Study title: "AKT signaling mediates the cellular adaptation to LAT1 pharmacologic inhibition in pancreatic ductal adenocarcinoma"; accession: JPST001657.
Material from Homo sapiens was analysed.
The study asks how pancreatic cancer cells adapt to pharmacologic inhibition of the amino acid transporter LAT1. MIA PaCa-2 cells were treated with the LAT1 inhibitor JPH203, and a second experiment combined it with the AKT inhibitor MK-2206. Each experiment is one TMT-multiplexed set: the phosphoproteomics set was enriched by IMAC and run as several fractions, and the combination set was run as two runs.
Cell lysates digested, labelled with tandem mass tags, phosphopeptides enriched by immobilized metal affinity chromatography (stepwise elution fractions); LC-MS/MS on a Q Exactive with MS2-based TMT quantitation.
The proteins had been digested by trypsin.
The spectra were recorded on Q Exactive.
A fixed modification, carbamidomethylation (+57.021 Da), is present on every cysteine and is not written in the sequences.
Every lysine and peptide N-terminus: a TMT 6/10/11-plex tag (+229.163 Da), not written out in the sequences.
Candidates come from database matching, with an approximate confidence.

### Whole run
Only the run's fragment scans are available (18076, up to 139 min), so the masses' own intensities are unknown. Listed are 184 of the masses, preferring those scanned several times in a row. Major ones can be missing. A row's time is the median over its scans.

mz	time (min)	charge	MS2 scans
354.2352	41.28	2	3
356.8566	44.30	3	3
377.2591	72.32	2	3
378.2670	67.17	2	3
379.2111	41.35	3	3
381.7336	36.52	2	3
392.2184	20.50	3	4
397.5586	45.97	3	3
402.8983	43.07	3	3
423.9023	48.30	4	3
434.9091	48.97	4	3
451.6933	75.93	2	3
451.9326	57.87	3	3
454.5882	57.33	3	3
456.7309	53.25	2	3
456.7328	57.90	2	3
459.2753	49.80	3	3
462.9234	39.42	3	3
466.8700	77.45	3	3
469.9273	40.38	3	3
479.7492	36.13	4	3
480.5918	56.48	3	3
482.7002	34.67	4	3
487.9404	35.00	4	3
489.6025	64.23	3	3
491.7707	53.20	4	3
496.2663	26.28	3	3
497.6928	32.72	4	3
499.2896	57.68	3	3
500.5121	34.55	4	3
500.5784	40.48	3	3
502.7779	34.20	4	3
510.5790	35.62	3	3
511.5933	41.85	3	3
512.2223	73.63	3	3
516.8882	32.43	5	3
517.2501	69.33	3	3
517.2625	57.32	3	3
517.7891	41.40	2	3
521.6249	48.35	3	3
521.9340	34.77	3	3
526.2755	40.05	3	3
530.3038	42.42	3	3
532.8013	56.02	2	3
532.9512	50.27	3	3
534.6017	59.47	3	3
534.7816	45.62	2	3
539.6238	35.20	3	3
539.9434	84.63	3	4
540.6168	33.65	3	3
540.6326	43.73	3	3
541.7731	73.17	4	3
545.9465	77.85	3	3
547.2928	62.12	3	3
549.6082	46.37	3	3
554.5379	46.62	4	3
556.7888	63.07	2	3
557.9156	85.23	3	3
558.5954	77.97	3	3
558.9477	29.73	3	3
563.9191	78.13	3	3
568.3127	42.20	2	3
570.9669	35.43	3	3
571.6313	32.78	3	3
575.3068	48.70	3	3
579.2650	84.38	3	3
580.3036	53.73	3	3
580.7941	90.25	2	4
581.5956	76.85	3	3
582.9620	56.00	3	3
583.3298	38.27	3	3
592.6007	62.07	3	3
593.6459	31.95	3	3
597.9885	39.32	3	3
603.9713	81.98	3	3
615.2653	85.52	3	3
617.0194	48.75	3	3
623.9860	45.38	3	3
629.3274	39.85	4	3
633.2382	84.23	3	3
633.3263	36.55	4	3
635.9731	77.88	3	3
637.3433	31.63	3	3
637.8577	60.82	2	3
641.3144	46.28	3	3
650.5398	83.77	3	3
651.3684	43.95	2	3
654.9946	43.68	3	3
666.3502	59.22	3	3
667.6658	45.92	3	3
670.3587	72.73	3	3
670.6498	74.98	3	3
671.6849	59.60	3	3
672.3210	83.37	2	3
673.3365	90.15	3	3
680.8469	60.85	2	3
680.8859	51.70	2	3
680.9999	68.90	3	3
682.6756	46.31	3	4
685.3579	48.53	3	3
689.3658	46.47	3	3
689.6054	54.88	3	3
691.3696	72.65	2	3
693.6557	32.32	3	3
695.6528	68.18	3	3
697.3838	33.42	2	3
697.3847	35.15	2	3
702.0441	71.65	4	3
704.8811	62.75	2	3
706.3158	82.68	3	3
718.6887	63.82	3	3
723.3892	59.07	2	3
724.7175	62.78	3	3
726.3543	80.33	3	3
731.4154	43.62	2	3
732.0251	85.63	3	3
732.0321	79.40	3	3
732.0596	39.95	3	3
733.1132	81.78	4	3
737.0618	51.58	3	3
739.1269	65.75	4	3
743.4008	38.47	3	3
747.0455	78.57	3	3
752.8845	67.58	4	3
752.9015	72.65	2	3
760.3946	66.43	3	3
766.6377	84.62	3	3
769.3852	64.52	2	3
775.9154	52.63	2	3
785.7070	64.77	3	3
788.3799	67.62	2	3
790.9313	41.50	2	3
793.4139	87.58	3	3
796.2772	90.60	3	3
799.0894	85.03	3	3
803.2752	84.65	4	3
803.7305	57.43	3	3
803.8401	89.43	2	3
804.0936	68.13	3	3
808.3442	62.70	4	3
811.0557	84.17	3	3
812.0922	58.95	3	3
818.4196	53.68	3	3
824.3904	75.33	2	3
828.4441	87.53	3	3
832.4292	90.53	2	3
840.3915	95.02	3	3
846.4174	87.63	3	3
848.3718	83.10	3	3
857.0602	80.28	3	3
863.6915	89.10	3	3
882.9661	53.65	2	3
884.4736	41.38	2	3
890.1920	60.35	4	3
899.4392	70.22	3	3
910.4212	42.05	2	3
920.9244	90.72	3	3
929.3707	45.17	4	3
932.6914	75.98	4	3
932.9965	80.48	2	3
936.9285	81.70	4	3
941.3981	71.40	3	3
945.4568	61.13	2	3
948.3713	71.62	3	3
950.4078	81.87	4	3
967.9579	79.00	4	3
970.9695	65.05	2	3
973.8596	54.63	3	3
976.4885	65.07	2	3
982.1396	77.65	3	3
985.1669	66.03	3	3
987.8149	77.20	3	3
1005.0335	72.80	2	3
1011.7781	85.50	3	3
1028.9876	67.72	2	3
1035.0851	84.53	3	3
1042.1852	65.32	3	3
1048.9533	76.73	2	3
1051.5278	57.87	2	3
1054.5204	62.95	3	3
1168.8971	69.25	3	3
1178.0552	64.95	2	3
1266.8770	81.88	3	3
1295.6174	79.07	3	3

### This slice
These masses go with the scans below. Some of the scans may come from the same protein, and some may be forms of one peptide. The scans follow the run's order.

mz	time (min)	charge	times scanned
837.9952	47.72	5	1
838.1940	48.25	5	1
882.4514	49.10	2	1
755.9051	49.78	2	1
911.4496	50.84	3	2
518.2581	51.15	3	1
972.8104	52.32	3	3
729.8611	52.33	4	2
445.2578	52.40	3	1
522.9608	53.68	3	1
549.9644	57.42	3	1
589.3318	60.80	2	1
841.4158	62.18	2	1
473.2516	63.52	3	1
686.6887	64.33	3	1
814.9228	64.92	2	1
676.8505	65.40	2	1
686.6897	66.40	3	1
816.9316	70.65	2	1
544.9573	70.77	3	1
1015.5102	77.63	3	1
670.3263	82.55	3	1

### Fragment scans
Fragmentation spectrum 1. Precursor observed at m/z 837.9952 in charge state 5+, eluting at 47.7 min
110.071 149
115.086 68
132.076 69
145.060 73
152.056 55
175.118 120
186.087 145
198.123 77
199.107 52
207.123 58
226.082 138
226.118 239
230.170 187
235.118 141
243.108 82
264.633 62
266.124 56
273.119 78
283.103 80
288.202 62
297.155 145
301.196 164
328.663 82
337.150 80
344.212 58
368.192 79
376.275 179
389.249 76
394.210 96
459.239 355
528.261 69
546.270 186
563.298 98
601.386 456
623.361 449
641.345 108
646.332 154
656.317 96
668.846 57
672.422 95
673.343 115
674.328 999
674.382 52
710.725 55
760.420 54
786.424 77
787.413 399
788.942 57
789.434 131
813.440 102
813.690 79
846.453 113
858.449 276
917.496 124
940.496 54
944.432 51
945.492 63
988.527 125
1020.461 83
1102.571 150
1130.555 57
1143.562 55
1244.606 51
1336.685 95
Match: NN(deam)SQIAS(ph)GQNQPQAAAGSHQLSM(ox)GQPHNAAGPSPHTLR
Confidence: 0.65
Could also be: NNSQIASGQNQPQAAAGSHQLSM(ox)GQPHNAAGPS(ph)PHTLR picked at isotope +1, probability 0.20
Fragment matches, assuming the first: 175.12: y1; 288.20: y2; 389.25: y3; 623.36: y5; 344.21: b1; 459.24: b2; 546.27: b3; 674.33: b4; 787.41: b5; 858.45: b6; 789.43: y7-H2O; 846.45: y8-H2O; 917.50: y9-H2O; 988.53: y10-H2O; 1102.57: y11-H2O; 1336.69: y13-H2O; 668.85: y13-H2O^2; 528.26: b3-H2O; 656.32: b4-H2O; 646.33: a4; 145.06: int GS; 186.09: int GQ; 198.12: int QP-CO; 207.12: int PH-CO; 226.12: int QP; 235.12: int PH; 243.11: int QN; 266.12: int HQ; 297.16: int PQA; 368.19: int PQAA; 110.07: immonium H; 230.17: tag ion

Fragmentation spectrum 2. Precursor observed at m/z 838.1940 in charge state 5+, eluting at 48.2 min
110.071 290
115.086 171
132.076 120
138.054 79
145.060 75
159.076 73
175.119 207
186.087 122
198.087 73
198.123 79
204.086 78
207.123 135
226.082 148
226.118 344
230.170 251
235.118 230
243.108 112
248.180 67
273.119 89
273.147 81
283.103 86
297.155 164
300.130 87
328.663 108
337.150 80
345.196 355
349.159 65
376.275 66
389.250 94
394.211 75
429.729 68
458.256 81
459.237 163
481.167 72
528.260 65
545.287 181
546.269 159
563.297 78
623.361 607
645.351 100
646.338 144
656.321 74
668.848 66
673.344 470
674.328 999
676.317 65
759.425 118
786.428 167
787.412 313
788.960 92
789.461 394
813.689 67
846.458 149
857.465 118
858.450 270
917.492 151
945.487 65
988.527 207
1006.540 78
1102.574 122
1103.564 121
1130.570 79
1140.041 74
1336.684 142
Match: NNSQIASGQNQPQAAAGSHQLSM(ox)GQPHNAAGPS(ph)PHTLR picked at isotope +2
Confidence: 0.90
Could also be: -
Fragment matches: 175.12: y1; 389.25: y3; 623.36: y5; 458.26: b2; 545.29: b3; 673.34: b4; 786.43: b5; 857.47: b6; 846.46: y8-H3PO4; 917.49: y9-H3PO4; 988.53: y10-H3PO4; 1102.57: y11-H3PO4; 1336.68: y13-H3PO4; 668.85: y13-H3PO4^2; 528.26: b3-NH3; 656.32: b4-NH3; 645.35: a4; 226.12: int AGP; 273.12: int SGQ; 297.16: int PQA; 300.13: int GQN; 349.16: int PHN; 110.07: immonium H; 230.17: tag ion

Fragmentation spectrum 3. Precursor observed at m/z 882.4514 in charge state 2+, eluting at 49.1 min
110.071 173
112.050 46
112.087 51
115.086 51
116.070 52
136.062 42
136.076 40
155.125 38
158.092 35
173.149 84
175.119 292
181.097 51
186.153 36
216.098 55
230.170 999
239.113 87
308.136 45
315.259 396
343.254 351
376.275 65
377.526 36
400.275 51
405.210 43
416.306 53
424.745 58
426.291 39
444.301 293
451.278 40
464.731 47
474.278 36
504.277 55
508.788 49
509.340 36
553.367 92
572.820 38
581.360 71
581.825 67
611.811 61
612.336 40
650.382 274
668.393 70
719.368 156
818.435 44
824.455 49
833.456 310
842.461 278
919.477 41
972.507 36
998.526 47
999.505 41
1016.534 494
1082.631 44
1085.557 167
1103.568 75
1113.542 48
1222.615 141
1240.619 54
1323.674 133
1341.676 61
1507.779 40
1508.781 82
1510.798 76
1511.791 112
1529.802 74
Match: ITHS(ph)PTVSQVTER
Confidence: 0.99
Could also be: -
Fragment matches: 175.12: y1; 405.21: y3; 504.28: y4; 719.37: y6; 818.44: y7; 919.48: y8; 1016.53: y9; 343.25: b1; 444.30: b2; 581.36: b3; 158.09: y1-NH3; 998.53: y9-H2O; 999.51: y9-NH3; 1085.56: y10-H3PO4; 1222.62: y11-H3PO4; 611.81: y11-H3PO4^2; 1323.67: y12-H3PO4; 426.29: b2-H2O; 650.38: b4-H3PO4; 424.75: b6-H3PO4^2; 464.73: b6-H2O^2; 474.28: b7-H3PO4^2; 581.83: b9-H3PO4^2; 1341.68: b10-H2O; 315.26: a1; 416.31: a2; 553.37: a3; 833.46: p-H3PO4^2; 216.10: int SQ; 239.11: int TH; 612.34: int PTVSQV; 110.07: immonium H; 112.09: immonium R-NH3; 230.17: tag ion

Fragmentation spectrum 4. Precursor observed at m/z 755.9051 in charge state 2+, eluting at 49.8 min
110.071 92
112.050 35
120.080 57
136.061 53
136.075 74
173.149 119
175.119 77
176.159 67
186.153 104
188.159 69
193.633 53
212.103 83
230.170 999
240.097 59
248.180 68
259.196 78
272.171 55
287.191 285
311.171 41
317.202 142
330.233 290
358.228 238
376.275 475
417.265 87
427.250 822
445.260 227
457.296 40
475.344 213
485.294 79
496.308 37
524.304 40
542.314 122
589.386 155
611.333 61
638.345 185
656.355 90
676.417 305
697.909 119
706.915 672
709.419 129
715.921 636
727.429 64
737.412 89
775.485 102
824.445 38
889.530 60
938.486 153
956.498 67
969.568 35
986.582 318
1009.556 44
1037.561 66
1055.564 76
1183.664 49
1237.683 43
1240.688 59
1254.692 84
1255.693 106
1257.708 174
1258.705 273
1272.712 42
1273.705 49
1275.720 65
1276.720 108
Match: GAS(ph)PNVSNVK
Confidence: 0.99
Could also be: -
Fragment matches: 376.28: y1; 475.34: y2; 589.39: y3; 676.42: y4; 775.49: y5; 889.53: y6; 986.58: y7; 287.19: b1; 358.23: b2; 427.25: b3-H3PO4; 524.30: b4-H3PO4; 638.35: b5-H3PO4; 737.41: b6-H3PO4; 824.45: b7-H3PO4; 938.49: b8-H3PO4; 1037.56: b9-H3PO4; 259.20: a1; 330.23: a2; 706.92: p-H3PO4^2; 212.10: int PN; 311.17: int PNV; 230.17: tag ion

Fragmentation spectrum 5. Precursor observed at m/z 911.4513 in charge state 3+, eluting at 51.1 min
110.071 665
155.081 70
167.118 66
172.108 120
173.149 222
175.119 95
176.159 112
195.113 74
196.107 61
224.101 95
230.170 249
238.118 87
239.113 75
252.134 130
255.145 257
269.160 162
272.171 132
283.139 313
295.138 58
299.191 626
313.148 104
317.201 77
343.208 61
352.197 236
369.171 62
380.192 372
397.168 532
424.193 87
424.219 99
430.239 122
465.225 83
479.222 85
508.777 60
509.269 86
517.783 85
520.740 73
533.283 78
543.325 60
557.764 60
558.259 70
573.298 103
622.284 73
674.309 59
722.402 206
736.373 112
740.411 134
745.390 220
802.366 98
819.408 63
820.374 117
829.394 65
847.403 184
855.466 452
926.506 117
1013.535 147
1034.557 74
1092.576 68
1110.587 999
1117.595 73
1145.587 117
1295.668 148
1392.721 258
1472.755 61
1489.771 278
Match: S(ph)PPTQHTGQPPGQPSAPSQLSAPR
Confidence: 0.99
Could also be: -
Fragment matches: 175.12: y1; 272.17: y2; 343.21: y3; 172.11: y3^2; 430.24: y4; 543.33: y5; 855.47: y8; 926.51: y9; 1013.54: y10; 1110.59: y11; 1295.67: y13; 1392.72: y14; 1489.77: y15; 745.39: y15^2; 397.17: b1; 820.37: b5; 479.22: b6^2; 558.26: b8^2; 622.28: b9^2; 255.15: y2-NH3; 1092.58: y11-H2O; 1472.76: y15-NH3; 674.31: b4-H2O; 722.40: b5-H3PO4; 802.37: b5-H2O; 520.74: b7-H2O^2; 509.27: b8-H3PO4^2; 1145.59: b9-H3PO4; 573.30: b9-H3PO4^2; 369.17: a1; 155.08: int PG; 167.12: int PP-CO; 195.11: int PP; 239.11: int HT; 252.13: int PPG; 283.14: int GQP; 295.14: int QPS-H2O; 313.15: int QPS; 380.19: int GQPP; 424.19: int QHTG; 424.22: int PPTQ; 110.07: immonium H; 230.17: tag ion

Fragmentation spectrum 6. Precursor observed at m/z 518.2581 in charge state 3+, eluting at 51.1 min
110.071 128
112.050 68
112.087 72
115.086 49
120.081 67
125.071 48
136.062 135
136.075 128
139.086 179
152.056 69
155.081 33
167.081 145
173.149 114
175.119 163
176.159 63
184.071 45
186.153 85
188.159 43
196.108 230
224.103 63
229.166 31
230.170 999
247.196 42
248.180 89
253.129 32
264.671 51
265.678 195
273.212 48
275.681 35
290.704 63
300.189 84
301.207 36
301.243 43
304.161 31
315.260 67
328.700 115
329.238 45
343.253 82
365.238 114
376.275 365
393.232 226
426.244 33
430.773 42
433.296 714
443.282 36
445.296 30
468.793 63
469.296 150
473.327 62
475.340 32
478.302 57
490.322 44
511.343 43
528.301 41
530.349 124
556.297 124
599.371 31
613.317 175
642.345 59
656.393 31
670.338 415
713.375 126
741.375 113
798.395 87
Match: YYGGAGGS(ph)PGK picked at isotope +1
Confidence: 0.99
Could also be: -
Fragment matches: 376.28: y1; 433.30: y2; 530.35: y3; 265.68: y3^2; 393.23: b1; 556.30: b2; 613.32: b3; 670.34: b4; 741.38: b5; 798.40: b6; 599.37: y4-H3PO4; 300.19: y4-H3PO4^2; 656.39: y5-H3PO4; 328.70: y5-H3PO4^2; 365.24: a1; 528.30: a2; 642.35: a4; 155.08: int PG; 136.08: immonium Y; 230.17: tag ion

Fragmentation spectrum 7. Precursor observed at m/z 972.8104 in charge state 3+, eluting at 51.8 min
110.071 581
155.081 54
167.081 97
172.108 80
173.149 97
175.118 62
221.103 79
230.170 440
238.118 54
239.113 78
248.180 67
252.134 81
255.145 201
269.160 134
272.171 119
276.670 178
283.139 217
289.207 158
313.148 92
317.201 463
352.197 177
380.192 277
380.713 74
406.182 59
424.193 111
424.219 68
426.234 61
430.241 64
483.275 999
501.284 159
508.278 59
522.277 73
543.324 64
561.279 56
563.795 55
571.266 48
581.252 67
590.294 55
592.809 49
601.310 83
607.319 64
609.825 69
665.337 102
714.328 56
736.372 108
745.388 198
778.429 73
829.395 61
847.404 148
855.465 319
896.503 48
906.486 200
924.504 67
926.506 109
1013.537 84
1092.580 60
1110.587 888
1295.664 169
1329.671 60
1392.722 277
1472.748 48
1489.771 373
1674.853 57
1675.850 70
Against scan 5, this peptide measures about 184.08 Da heavier. Shared peaks include that scan's y8, y9, y10, y11, y13, y14, y15 and y15^2. Moved by the same mass, divided by the ion's charge: that scan's b1 to 581.25 (b3 here), b6^2 to 571.27 (b8^2 here), b9^2 to 714.33 (b11^2 here).
Match: SPS(ph)PPTQHTGQPPGQPSAPSQLSAPR
Confidence: 0.70
Could also be: SPSPPT(ph)QHTGQPPGQPSAPSQLSAPR, probability 0.25
Positional isomers that this scan does not fully resolve.
Fragment matches, assuming the first: 175.12: y1; 272.17: y2; 172.11: y3^2; 430.24: y4; 543.32: y5; 855.47: y8; 926.51: y9; 1013.54: y10; 1110.59: y11; 1295.66: y13; 1392.72: y14; 1489.77: y15; 745.39: y15^2; 1674.85: y17; 317.20: b1; 581.25: b3; 571.27: b8^2; 714.33: b11^2; 255.15: y2-NH3; 1092.58: y11-H2O; 1472.75: y15-NH3; 483.28: b3-H3PO4; 778.43: b6-H3PO4; 906.49: b7-H3PO4; 522.28: b8-H3PO4^2; 601.31: b10-H3PO4^2; 1329.67: b11-H3PO4; 665.34: b11-H3PO4^2; 289.21: a1; 155.08: int PG; 221.10: int HT-H2O; 239.11: int HT; 252.13: int PPG; 283.14: int GQP; 313.15: int QPS; 380.19: int GQPP; 424.19: int QHTG; 424.22: int PPTQ; 426.23: int PSQL; 561.28: int PPTQH; 110.07: immonium H; 230.17: tag ion; 1675.85: y17+i

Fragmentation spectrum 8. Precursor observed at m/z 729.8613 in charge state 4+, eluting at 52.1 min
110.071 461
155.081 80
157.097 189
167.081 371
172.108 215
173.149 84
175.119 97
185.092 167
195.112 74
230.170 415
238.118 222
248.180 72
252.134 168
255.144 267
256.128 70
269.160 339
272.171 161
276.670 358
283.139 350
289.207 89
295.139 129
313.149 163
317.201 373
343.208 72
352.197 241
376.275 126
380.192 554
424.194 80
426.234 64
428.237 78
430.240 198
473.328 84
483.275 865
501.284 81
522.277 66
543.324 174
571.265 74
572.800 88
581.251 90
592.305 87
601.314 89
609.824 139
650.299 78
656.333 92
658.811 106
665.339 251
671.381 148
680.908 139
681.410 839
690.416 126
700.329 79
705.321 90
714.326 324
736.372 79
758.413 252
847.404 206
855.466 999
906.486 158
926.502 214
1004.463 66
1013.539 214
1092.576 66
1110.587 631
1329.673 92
Relative to scan 5, this peptide measures about 184.08 Da heavier. The peaks in common include that scan's y3, y3^2, y4, y5, y8, y9, y10 and y11. Shifted by that mass, divided by the ion's charge: scan 5's b1 to 581.25 (b3 here), b5 to 1004.46 (b7 here), b6^2 to 571.27 (b8^2 here), b8^2 to 650.30 (b10^2 here), b9^2 to 714.33 (b11^2 here).
Match: SPS(ph)PPTQHTGQPPGQPSAPSQLSAPR
Confidence: 0.95
Could also be: -
Fragment matches: 175.12: y1; 272.17: y2; 343.21: y3; 172.11: y3^2; 430.24: y4; 543.32: y5; 671.38: y6; 758.41: y7; 855.47: y8; 428.24: y8^2; 926.50: y9; 1013.54: y10; 1110.59: y11; 317.20: b1; 581.25: b3; 1004.46: b7; 571.27: b8^2; 650.30: b10^2; 714.33: b11^2; 255.14: y2-NH3; 1092.58: y11-H2O; 483.28: b3-H3PO4; 906.49: b7-H3PO4; 522.28: b8-H3PO4^2; 572.80: b9-H3PO4^2; 601.31: b10-H3PO4^2; 1329.67: b11-H3PO4; 665.34: b11-H3PO4^2; 705.32: b11-H2O^2; 289.21: a1; 155.08: int PG; 157.10: int PS-CO; 167.08: int PS-H2O; 185.09: int PS; 195.11: int PP; 238.12: int PSA-H2O; 252.13: int PPG; 256.13: int PSA; 283.14: int GQP; 295.14: int QPS-H2O; 313.15: int QPS; 380.19: int GQPP; 424.19: int QHTG; 426.23: int PSQL; 110.07: immonium H; 230.17: tag ion

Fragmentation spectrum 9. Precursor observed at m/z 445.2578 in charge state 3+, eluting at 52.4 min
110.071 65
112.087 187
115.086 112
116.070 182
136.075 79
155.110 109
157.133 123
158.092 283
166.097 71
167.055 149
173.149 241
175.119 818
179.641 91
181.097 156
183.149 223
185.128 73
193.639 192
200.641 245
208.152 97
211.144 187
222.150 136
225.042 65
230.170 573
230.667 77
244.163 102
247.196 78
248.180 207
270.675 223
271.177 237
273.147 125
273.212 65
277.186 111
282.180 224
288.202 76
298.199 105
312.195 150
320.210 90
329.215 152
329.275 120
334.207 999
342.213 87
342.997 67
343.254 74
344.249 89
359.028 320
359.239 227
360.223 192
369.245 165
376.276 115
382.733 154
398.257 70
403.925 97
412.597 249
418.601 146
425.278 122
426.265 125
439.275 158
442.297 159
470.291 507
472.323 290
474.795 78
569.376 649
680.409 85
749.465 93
Match: RTPT(ph)PLALR
Confidence: 0.99
Could also be: -
Fragment matches: 175.12: y1; 288.20: y2; 359.24: y3; 472.32: y4; 569.38: y5; 193.64: b1^2; 244.16: b2^2; 158.09: y1-NH3; 271.18: y2-NH3; 342.21: y3-NH3; 749.47: y7-H3PO4; 470.29: b2-NH3; 334.21: b4-H3PO4^2; 382.73: b5-H3PO4^2; 439.28: b6-H3PO4^2; 474.80: b7-H3PO4^2; 412.60: p-H3PO4^3; 157.13: int LA-CO; 183.15: int PL-CO; 185.13: int LA; 211.14: int PL; 282.18: int PLA; 112.09: immonium R-NH3; 230.17: tag ion

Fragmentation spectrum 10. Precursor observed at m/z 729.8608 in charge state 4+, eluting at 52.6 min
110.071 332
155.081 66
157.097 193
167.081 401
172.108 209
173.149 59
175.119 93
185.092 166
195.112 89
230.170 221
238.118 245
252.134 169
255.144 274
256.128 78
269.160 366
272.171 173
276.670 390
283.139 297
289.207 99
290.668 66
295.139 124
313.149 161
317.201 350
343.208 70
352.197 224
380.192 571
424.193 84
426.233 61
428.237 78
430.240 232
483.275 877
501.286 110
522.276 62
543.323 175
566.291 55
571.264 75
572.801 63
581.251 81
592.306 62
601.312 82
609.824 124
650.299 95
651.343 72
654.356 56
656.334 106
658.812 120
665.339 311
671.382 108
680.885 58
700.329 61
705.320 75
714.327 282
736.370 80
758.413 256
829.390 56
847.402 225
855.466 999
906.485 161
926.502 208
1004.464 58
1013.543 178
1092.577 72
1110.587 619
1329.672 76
The same precursor as scan 8. Recurring here: that scan's y5, y6, y7, y8, y8^2, y9, y10 and y11.
Match: SPS(ph)PPTQHTGQPPGQPSAPSQLSAPR
Confidence: 0.95
Could also be: -
Fragment matches: 175.12: y1; 272.17: y2; 343.21: y3; 172.11: y3^2; 430.24: y4; 543.32: y5; 671.38: y6; 758.41: y7; 855.47: y8; 428.24: y8^2; 926.50: y9; 1013.54: y10; 1110.59: y11; 317.20: b1; 581.25: b3; 1004.46: b7; 571.26: b8^2; 650.30: b10^2; 714.33: b11^2; 255.14: y2-NH3; 654.36: y6-NH3; 1092.58: y11-H2O; 483.28: b3-H3PO4; 906.49: b7-H3PO4; 522.28: b8-H3PO4^2; 572.80: b9-H3PO4^2; 601.31: b10-H3PO4^2; 1329.67: b11-H3PO4; 665.34: b11-H3PO4^2; 705.32: b11-H2O^2; 289.21: a1; 155.08: int PG; 157.10: int PS-CO; 167.08: int PS-H2O; 185.09: int PS; 195.11: int PP; 238.12: int PSA-H2O; 252.13: int PPG; 256.13: int PSA; 283.14: int GQP; 295.14: int QPS-H2O; 313.15: int QPS; 380.19: int GQPP; 424.19: int QHTG; 426.23: int PSQL; 110.07: immonium H; 230.17: tag ion

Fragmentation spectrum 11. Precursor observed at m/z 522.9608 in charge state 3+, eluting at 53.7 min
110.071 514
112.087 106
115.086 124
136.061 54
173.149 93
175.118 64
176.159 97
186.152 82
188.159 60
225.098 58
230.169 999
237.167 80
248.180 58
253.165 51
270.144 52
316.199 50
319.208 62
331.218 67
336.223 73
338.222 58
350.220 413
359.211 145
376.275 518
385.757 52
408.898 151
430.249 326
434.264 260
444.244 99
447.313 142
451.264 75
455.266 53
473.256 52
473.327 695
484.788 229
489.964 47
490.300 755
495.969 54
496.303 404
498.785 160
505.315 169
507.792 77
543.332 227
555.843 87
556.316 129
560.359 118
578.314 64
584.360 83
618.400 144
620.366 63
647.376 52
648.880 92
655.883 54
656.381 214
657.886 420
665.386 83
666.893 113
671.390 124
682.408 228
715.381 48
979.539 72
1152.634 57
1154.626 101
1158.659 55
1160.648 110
Match: EALRVS(ph)EPK
Confidence: 0.99
Could also be: -
Fragment matches: 376.28: y1; 473.33: y2; 237.17: y2^2; 359.21: b1; 430.25: b2; 543.33: b3; 350.22: b4^2; 584.36: y3-H2O; 671.39: y4-H3PO4; 555.84: y8-H3PO4^2; 682.41: b4-NH3; 434.26: b6-H3PO4^2; 498.79: b7-H3PO4^2; 331.22: a1; 490.30: p-H3PO4^3; 112.09: immonium R-NH3; 230.17: tag ion

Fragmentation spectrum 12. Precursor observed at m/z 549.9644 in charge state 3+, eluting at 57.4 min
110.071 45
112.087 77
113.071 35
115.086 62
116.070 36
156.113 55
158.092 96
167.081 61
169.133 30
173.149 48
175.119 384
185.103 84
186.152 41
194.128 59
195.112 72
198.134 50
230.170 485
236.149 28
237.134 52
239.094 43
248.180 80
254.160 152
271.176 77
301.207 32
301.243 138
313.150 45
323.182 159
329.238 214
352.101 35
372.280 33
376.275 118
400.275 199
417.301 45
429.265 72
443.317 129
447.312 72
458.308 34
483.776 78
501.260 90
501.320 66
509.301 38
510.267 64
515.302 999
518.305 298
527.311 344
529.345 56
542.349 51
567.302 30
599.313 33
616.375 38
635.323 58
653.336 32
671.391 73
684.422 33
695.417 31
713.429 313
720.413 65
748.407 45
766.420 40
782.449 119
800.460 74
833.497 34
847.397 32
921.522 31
Match: VADPRS(ph)PSAGILR
Confidence: 0.99
Could also be: -
Fragment matches: 175.12: y1; 458.31: y4; 529.35: y5; 616.38: y6; 713.43: y7; 329.24: b1; 400.28: b2; 515.30: b3; 158.09: y1-NH3; 271.18: y2-NH3; 695.42: y7-H2O; 782.45: y8-H3PO4; 518.31: y10-H3PO4^2; 301.24: a1; 372.28: a2; 254.16: int PR; 313.15: int PSAG; 112.09: immonium R-NH3; 230.17: tag ion

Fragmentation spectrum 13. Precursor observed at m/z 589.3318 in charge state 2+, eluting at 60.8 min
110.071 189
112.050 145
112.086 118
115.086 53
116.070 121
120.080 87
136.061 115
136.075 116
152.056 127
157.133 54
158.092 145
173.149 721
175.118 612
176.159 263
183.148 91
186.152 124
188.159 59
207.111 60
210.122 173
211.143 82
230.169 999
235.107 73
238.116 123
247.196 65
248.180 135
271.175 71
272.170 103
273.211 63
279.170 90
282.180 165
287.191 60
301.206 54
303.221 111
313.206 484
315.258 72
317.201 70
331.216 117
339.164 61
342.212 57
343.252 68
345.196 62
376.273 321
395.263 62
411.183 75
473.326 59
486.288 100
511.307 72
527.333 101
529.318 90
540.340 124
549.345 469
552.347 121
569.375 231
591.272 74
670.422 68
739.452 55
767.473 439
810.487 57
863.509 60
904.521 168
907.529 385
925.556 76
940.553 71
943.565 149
Match: T(ph)PTPLALR
Confidence: 0.99
Could also be: -
Fragment matches: 175.12: y1; 569.38: y5; 670.42: y6; 767.47: y7; 411.18: b1; 158.09: y1-NH3; 271.18: y2-NH3; 342.21: y3-NH3; 552.35: y5-NH3; 511.31: b3-H3PO4; 591.27: b3-H2O; 540.34: p-H3PO4^2; 282.18: int PLA; 395.26: int PLAL; 112.09: immonium R-NH3; 230.17: tag ion

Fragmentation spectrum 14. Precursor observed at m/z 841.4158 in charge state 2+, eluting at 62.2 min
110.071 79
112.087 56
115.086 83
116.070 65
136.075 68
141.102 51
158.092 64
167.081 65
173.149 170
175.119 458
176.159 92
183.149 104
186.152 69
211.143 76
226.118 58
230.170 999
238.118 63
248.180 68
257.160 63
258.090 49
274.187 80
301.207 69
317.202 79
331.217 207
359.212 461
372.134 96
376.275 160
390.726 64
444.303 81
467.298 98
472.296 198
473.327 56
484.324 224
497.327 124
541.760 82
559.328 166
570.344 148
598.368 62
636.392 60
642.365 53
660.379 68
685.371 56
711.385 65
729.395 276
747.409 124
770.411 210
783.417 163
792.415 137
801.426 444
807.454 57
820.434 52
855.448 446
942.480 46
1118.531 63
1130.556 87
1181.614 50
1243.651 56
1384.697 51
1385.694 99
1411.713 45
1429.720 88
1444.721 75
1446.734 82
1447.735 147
Match: ELSTS(ph)PCNPIVR
Confidence: 0.75
Could also be: ELST(ph)SPCNPIVR, probability 0.25
Positional isomers that this scan does not fully resolve.
Fragment matches, assuming the first: 175.12: y1; 274.19: y2; 484.32: y4; 598.37: y5; 855.45: y7; 359.21: b1; 472.30: b2; 559.33: b3; 660.38: b4; 158.09: y1-NH3; 257.16: y2-NH3; 467.30: y4-NH3; 642.37: b4-H2O; 729.40: b5-H3PO4; 331.22: a1; 444.30: a2; 372.13: int PCN; 112.09: immonium R-NH3; 230.17: tag ion

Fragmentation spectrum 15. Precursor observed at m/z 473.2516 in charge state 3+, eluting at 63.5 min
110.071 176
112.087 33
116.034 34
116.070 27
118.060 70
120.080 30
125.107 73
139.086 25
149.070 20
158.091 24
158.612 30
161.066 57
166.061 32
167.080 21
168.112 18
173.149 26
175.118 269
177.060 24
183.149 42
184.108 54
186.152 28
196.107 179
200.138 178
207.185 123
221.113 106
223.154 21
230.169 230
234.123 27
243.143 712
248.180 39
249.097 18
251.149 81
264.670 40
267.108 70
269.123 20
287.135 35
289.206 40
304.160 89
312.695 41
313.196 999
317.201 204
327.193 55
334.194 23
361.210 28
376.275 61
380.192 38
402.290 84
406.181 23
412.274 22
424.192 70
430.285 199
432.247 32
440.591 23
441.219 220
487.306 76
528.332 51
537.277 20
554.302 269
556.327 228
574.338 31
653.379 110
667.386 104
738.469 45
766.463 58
Match: SLGS(ph)PLLHER
Confidence: 0.99
Could also be: -
Fragment matches: 175.12: y1; 304.16: y2; 441.22: y3; 221.11: y3^2; 554.30: y4; 667.39: y5; 334.19: y5^2; 317.20: b1; 430.29: b2; 487.31: b3; 158.09: y1-NH3; 287.14: y2-NH3; 424.19: y3-NH3; 537.28: y4-NH3; 412.27: b2-H2O; 556.33: b4-H3PO4; 653.38: b5-H3PO4; 766.46: b6-H3PO4; 289.21: a1; 402.29: a2; 440.59: p-H3PO4^3; 380.19: int LHE; 110.07: immonium H; 112.09: immonium R-NH3; 230.17: tag ion

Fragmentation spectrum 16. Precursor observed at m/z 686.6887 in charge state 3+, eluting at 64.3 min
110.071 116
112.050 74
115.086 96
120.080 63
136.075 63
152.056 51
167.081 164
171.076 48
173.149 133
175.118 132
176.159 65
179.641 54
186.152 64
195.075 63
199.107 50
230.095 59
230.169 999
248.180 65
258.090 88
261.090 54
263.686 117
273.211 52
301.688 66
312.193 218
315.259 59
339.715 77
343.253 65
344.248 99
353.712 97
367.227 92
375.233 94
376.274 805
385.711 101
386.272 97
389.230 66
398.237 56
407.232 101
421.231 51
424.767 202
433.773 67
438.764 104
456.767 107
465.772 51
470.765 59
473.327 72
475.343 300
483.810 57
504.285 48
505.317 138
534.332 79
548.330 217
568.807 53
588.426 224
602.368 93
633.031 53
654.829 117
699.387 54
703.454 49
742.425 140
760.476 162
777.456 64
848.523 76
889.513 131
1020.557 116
Match: RPAS(ph)M(ox)AVMEGDLVK
Confidence: 0.99
Could also be: -
Fragment matches: 376.27: y1; 475.34: y2; 588.43: y3; 703.45: y4; 760.48: y5; 889.51: y6; 1020.56: y7; 386.27: b1; 312.19: b4-H3PO4^2; 385.71: b5-H3PO4^2; 421.23: b6-H3PO4^2; 470.77: b7-H3PO4^2; 230.17: tag ion

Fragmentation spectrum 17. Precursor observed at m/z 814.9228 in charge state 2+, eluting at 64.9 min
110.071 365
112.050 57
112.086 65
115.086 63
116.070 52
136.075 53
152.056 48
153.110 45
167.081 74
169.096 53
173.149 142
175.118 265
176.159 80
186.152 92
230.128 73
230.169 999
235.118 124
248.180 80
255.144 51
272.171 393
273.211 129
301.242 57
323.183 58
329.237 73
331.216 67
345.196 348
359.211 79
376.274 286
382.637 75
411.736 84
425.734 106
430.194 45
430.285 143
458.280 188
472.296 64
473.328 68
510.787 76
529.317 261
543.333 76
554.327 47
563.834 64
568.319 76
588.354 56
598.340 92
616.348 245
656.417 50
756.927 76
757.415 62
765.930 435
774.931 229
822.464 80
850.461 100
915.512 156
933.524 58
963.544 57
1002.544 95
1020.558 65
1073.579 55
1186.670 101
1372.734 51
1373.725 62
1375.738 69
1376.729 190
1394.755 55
Match: DLASPHLGLGS(ph)PR
Confidence: 0.99
Could also be: -
Fragment matches: 175.12: y1; 272.17: y2; 345.20: b1; 458.28: b2; 529.32: b3; 616.35: b4; 850.46: b6; 425.73: b6^2; 963.54: b7; 1020.56: b8; 510.79: b8^2; 255.14: y2-NH3; 568.32: y6-H3PO4; 915.51: y9-H3PO4; 1073.58: y11-H3PO4; 1186.67: y12-H3PO4; 598.34: b4-H2O; 430.29: a2; 588.35: a4; 822.46: a6; 765.93: p-H3PO4^2; 235.12: int PH; 110.07: immonium H; 112.09: immonium R-NH3; 230.17: tag ion

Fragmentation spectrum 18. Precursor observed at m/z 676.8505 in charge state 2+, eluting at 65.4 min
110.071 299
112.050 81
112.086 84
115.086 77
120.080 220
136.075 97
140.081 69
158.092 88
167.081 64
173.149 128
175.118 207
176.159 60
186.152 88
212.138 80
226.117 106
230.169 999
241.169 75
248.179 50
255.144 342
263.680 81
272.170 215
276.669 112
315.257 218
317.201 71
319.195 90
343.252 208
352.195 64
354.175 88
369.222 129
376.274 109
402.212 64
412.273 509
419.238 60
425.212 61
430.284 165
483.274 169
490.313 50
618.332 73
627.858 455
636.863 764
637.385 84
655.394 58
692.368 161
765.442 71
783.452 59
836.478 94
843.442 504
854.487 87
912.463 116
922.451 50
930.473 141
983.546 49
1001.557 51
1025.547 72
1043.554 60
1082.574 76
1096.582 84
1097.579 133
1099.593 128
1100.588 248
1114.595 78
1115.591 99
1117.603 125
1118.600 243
Match: LS(ph)PQQAFPR
Confidence: 0.99
Could also be: -
Fragment matches: 175.12: y1; 272.17: y2; 419.24: y3; 618.33: y5; 843.44: y7; 343.25: b1; 158.09: y1-NH3; 255.14: y2-NH3; 402.21: y3-NH3; 912.46: y8-H3PO4; 412.27: b2-H3PO4; 637.39: b4-H3PO4; 765.44: b5-H3PO4; 836.48: b6-H3PO4; 983.55: b7-H3PO4; 315.26: a1; 627.86: p-H3PO4^2; 354.18: int PQQ; 425.21: int PQQA; 112.09: immonium R-NH3; 120.08: immonium F; 230.17: tag ion

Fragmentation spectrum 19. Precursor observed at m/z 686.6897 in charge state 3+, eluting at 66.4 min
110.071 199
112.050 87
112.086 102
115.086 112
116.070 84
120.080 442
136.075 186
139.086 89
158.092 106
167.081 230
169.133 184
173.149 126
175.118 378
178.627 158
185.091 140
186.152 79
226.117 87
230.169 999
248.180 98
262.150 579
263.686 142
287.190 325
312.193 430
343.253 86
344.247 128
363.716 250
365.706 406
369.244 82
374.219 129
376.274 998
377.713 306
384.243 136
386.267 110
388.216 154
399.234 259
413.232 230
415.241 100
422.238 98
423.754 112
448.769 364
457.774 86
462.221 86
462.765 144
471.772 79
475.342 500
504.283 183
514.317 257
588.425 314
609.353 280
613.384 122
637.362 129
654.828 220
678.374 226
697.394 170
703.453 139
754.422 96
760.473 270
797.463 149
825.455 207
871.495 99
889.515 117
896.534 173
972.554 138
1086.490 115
The same precursor as scan 16, but 2 min later. A modification may sit on another residue here, which would move the fragments between the two sites. Shared peaks include scan 16's b1, y1, y2, y3, y4, y5 and y6.
Match: RPAS(ph)MAVM(ox)EGDLVK
Confidence: 0.99
Could also be: -
Fragment matches: 376.27: y1; 475.34: y2; 588.43: y3; 703.45: y4; 760.47: y5; 889.52: y6; 386.27: b1; 462.22: b6^2; 972.55: y7-CH4SO; 312.19: b4-H3PO4^2; 754.42: b5-H3PO4; 377.71: b5-H3PO4^2; 825.46: b6-H3PO4; 413.23: b6-H3PO4^2; 462.77: b7-H3PO4^2; 112.09: immonium R-NH3; 230.17: tag ion

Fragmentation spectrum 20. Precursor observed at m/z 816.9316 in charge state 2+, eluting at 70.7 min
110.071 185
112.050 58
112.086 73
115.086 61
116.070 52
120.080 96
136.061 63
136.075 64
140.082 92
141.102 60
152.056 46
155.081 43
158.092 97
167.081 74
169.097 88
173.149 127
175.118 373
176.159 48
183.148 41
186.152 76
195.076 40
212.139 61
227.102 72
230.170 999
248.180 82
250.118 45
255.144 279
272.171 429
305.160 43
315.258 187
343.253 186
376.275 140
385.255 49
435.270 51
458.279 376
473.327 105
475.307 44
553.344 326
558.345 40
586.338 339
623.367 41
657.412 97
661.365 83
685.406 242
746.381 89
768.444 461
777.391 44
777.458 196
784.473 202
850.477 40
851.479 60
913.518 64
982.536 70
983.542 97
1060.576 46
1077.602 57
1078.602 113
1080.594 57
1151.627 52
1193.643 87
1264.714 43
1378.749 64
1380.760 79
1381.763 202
Match: LDQVVES(ph)PAIPR
Confidence: 0.99
Could also be: -
Fragment matches: 175.12: y1; 272.17: y2; 385.26: y3; 553.34: y5; 343.25: b1; 458.28: b2; 586.34: b3; 685.41: b4; 784.47: b5; 913.52: b6; 158.09: y1-NH3; 255.14: y2-NH3; 850.48: y8-H3PO4; 1077.60: y10-H3PO4; 982.54: b7-H3PO4; 315.26: a1; 558.35: a3; 657.41: a4; 141.10: int PA-CO; 169.10: int PA; 112.09: immonium R-NH3; 230.17: tag ion

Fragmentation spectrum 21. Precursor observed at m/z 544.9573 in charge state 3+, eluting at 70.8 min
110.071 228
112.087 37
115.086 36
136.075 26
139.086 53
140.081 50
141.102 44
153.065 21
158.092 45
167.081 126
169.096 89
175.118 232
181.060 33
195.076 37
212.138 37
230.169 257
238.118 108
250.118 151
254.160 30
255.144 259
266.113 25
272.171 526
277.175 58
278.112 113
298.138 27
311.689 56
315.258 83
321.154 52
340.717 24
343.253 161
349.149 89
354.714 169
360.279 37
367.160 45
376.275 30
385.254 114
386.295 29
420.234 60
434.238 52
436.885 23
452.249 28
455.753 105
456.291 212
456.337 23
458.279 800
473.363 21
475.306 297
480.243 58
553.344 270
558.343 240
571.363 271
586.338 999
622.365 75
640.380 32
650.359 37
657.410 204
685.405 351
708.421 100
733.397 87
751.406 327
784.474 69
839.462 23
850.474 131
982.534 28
Same neutral mass as scan 20, in a different charge state and at about the same time. Recurring here: scan 20's b2, b3, b4, b5, y1, y2, y3 and y5.
Match: LDQVVES(ph)PAIPR
Confidence: 0.99
Could also be: -
Fragment matches: 175.12: y1; 272.17: y2; 385.25: y3; 456.29: y4; 553.34: y5; 277.18: y5^2; 343.25: b1; 458.28: b2; 586.34: b3; 685.41: b4; 784.47: b5; 158.09: y1-NH3; 254.16: y2-H2O; 255.14: y2-NH3; 622.37: y6-H3PO4; 311.69: y6-H3PO4^2; 751.41: y7-H3PO4; 850.47: y8-H3PO4; 982.53: b7-H3PO4; 315.26: a1; 558.34: a3; 657.41: a4; 141.10: int PA-CO; 169.10: int PA; 112.09: immonium R-NH3; 230.17: tag ion

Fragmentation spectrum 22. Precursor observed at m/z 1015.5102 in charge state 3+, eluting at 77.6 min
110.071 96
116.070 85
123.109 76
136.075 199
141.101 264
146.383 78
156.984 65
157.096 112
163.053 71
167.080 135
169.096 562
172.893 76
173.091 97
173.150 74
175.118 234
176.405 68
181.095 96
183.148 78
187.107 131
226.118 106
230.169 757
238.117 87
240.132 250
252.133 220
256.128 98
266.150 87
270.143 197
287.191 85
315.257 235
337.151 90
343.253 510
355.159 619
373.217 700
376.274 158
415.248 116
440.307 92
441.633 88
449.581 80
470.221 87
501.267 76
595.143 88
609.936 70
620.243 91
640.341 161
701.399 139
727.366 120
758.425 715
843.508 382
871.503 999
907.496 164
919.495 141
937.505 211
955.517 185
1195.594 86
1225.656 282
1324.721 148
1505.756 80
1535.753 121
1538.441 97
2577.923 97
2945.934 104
Match: LPSSSGLPAADVSPATAEEPLSPST(ph)PTR
Confidence: 0.75
Could also be: LPSSSGLPAADVSPATAEEPLSPS(ph)TPTR, probability 0.15; LPSSSGLPAADVSPATAEEPLS(ph)PSTPTR, probability 0.05
Positional isomers that this scan does not fully resolve.
Fragment matches, assuming the first: 175.12: y1; 373.22: y3; 343.25: b1; 440.31: b2; 701.40: b5; 758.43: b6; 871.50: b7; 1225.66: b11; 1324.72: b12; 640.34: y6-H3PO4; 727.37: y7-H3PO4; 937.51: y9-H3PO4; 1195.59: y11-H3PO4; 1535.75: y15-H3PO4; 315.26: a1; 843.51: a7; 141.10: int PA-CO; 169.10: int PA; 173.09: int AT; 187.11: int VS; 238.12: int SPA-H2O; 240.13: int PAA; 252.13: int PAT-H2O; 256.13: int SPA; 270.14: int PAT; 355.16: int PAAD; 470.22: int PATAE; 230.17: tag ion

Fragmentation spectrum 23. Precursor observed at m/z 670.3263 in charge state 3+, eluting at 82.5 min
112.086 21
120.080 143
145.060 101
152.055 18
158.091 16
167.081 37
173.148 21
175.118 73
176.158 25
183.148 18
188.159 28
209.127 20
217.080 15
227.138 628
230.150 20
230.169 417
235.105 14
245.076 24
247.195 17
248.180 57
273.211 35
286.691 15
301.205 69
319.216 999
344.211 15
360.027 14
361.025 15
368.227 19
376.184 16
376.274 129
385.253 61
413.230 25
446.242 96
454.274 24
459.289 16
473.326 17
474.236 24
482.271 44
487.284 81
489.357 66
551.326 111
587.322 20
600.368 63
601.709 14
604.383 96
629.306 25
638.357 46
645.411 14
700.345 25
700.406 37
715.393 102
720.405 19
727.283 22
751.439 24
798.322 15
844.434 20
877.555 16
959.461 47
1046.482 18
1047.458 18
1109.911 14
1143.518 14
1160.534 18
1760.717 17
Match: AWLDEDSNLSPS(ph)PLR
Confidence: 0.85
Could also be: AWLDEDSNLS(ph)PSPLR, probability 0.10
Positional isomers that this scan does not fully resolve.
Fragment matches, assuming the first: 175.12: y1; 385.25: y3; 301.21: b1; 487.28: b2; 600.37: b3; 715.39: b4; 844.43: b5; 959.46: b6; 1046.48: b7; 1160.53: b8; 158.09: y1-NH3; 368.23: y3-NH3; 454.27: y4-H3PO4; 551.33: y5-H3PO4; 638.36: y6-H3PO4; 751.44: y7-H3PO4; 1143.52: b8-NH3; 273.21: a1; 459.29: a2; 112.09: immonium R-NH3; 230.17: tag ion

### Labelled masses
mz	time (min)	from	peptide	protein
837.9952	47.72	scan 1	NN(deam)SQIAS(ph)GQNQPQAAAGSHQLSM(ox)GQPHNAAGPSPHTLR (modification uncertain)	ARHGAP17
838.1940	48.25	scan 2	NNSQIASGQNQPQAAAGSHQLSM(ox)GQPHNAAGPS(ph)PHTLR picked at isotope +2	ARHGAP17
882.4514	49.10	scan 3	ITHS(ph)PTVSQVTER	ANK1
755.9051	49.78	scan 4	GAS(ph)PNVSNVK	ANK1
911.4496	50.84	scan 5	S(ph)PPTQHTGQPPGQPSAPSQLSAPR	ARHGAP17
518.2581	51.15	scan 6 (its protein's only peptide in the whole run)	YYGGAGGS(ph)PGK picked at isotope +1	BEGAIN (rests on one peptide)
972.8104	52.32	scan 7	SPS(ph)PPTQHTGQPPGQPSAPSQLSAPR (site uncertain)	ARHGAP17
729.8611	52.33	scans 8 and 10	SPS(ph)PPTQHTGQPPGQPSAPSQLSAPR	ARHGAP17
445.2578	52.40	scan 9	RTPT(ph)PLALR	ANK1
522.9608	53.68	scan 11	EALRVS(ph)EPK	SMARCA5 (or a close relative)
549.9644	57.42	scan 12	VADPRS(ph)PSAGILR	CDCA3
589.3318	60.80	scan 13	T(ph)PTPLALR	ANK1
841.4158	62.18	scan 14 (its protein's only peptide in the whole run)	ELSTS(ph)PCNPIVR (site uncertain)	ZNF106 (rests on one peptide)
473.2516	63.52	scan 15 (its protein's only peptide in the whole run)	SLGS(ph)PLLHER	TANK (rests on one peptide)
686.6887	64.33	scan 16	RPAS(ph)M(ox)AVMEGDLVK	ARHGAP17
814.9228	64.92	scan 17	DLASPHLGLGS(ph)PR	PLEKHA4
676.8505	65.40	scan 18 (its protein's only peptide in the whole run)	LS(ph)PQQAFPR	BEGAIN (rests on one peptide)
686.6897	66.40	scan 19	RPAS(ph)MAVM(ox)EGDLVK	ARHGAP17
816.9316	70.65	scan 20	LDQVVES(ph)PAIPR	ANK1
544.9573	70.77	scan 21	LDQVVES(ph)PAIPR	ANK1
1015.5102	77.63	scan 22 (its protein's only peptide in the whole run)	LPSSSGLPAADVSPATAEEPLSPST(ph)PTR (site uncertain)	ZZEF1 (rests on one peptide)
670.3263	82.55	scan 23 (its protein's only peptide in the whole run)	AWLDEDSNLSPS(ph)PLR (site uncertain)	INO80B (rests on one peptide)

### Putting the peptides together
- Scans 1, 2, 5, 7, 8, 10, 16 and 19: 4 peptides of Rho GTPase-activating protein 17 (ARHGAP17, Q68EM7). These scans cover residues 481-494, 593-630 and 674-699 of its 881 residues.
- Scans 3, 4, 9, 13, 20 and 21: 5 peptides of Ankyrin-1 (ANK1, P16157). These scans cover residues 427-436, 850-861, 1377-1385 and 1683-1695 of its 1881 residues.
- Scans 6 and 18: 2 peptides of Brain-enriched guanylate kinase-associated protein (BEGAIN, Q9BUH8). These scans cover residues 448-458 and 562-570 of its 593 residues.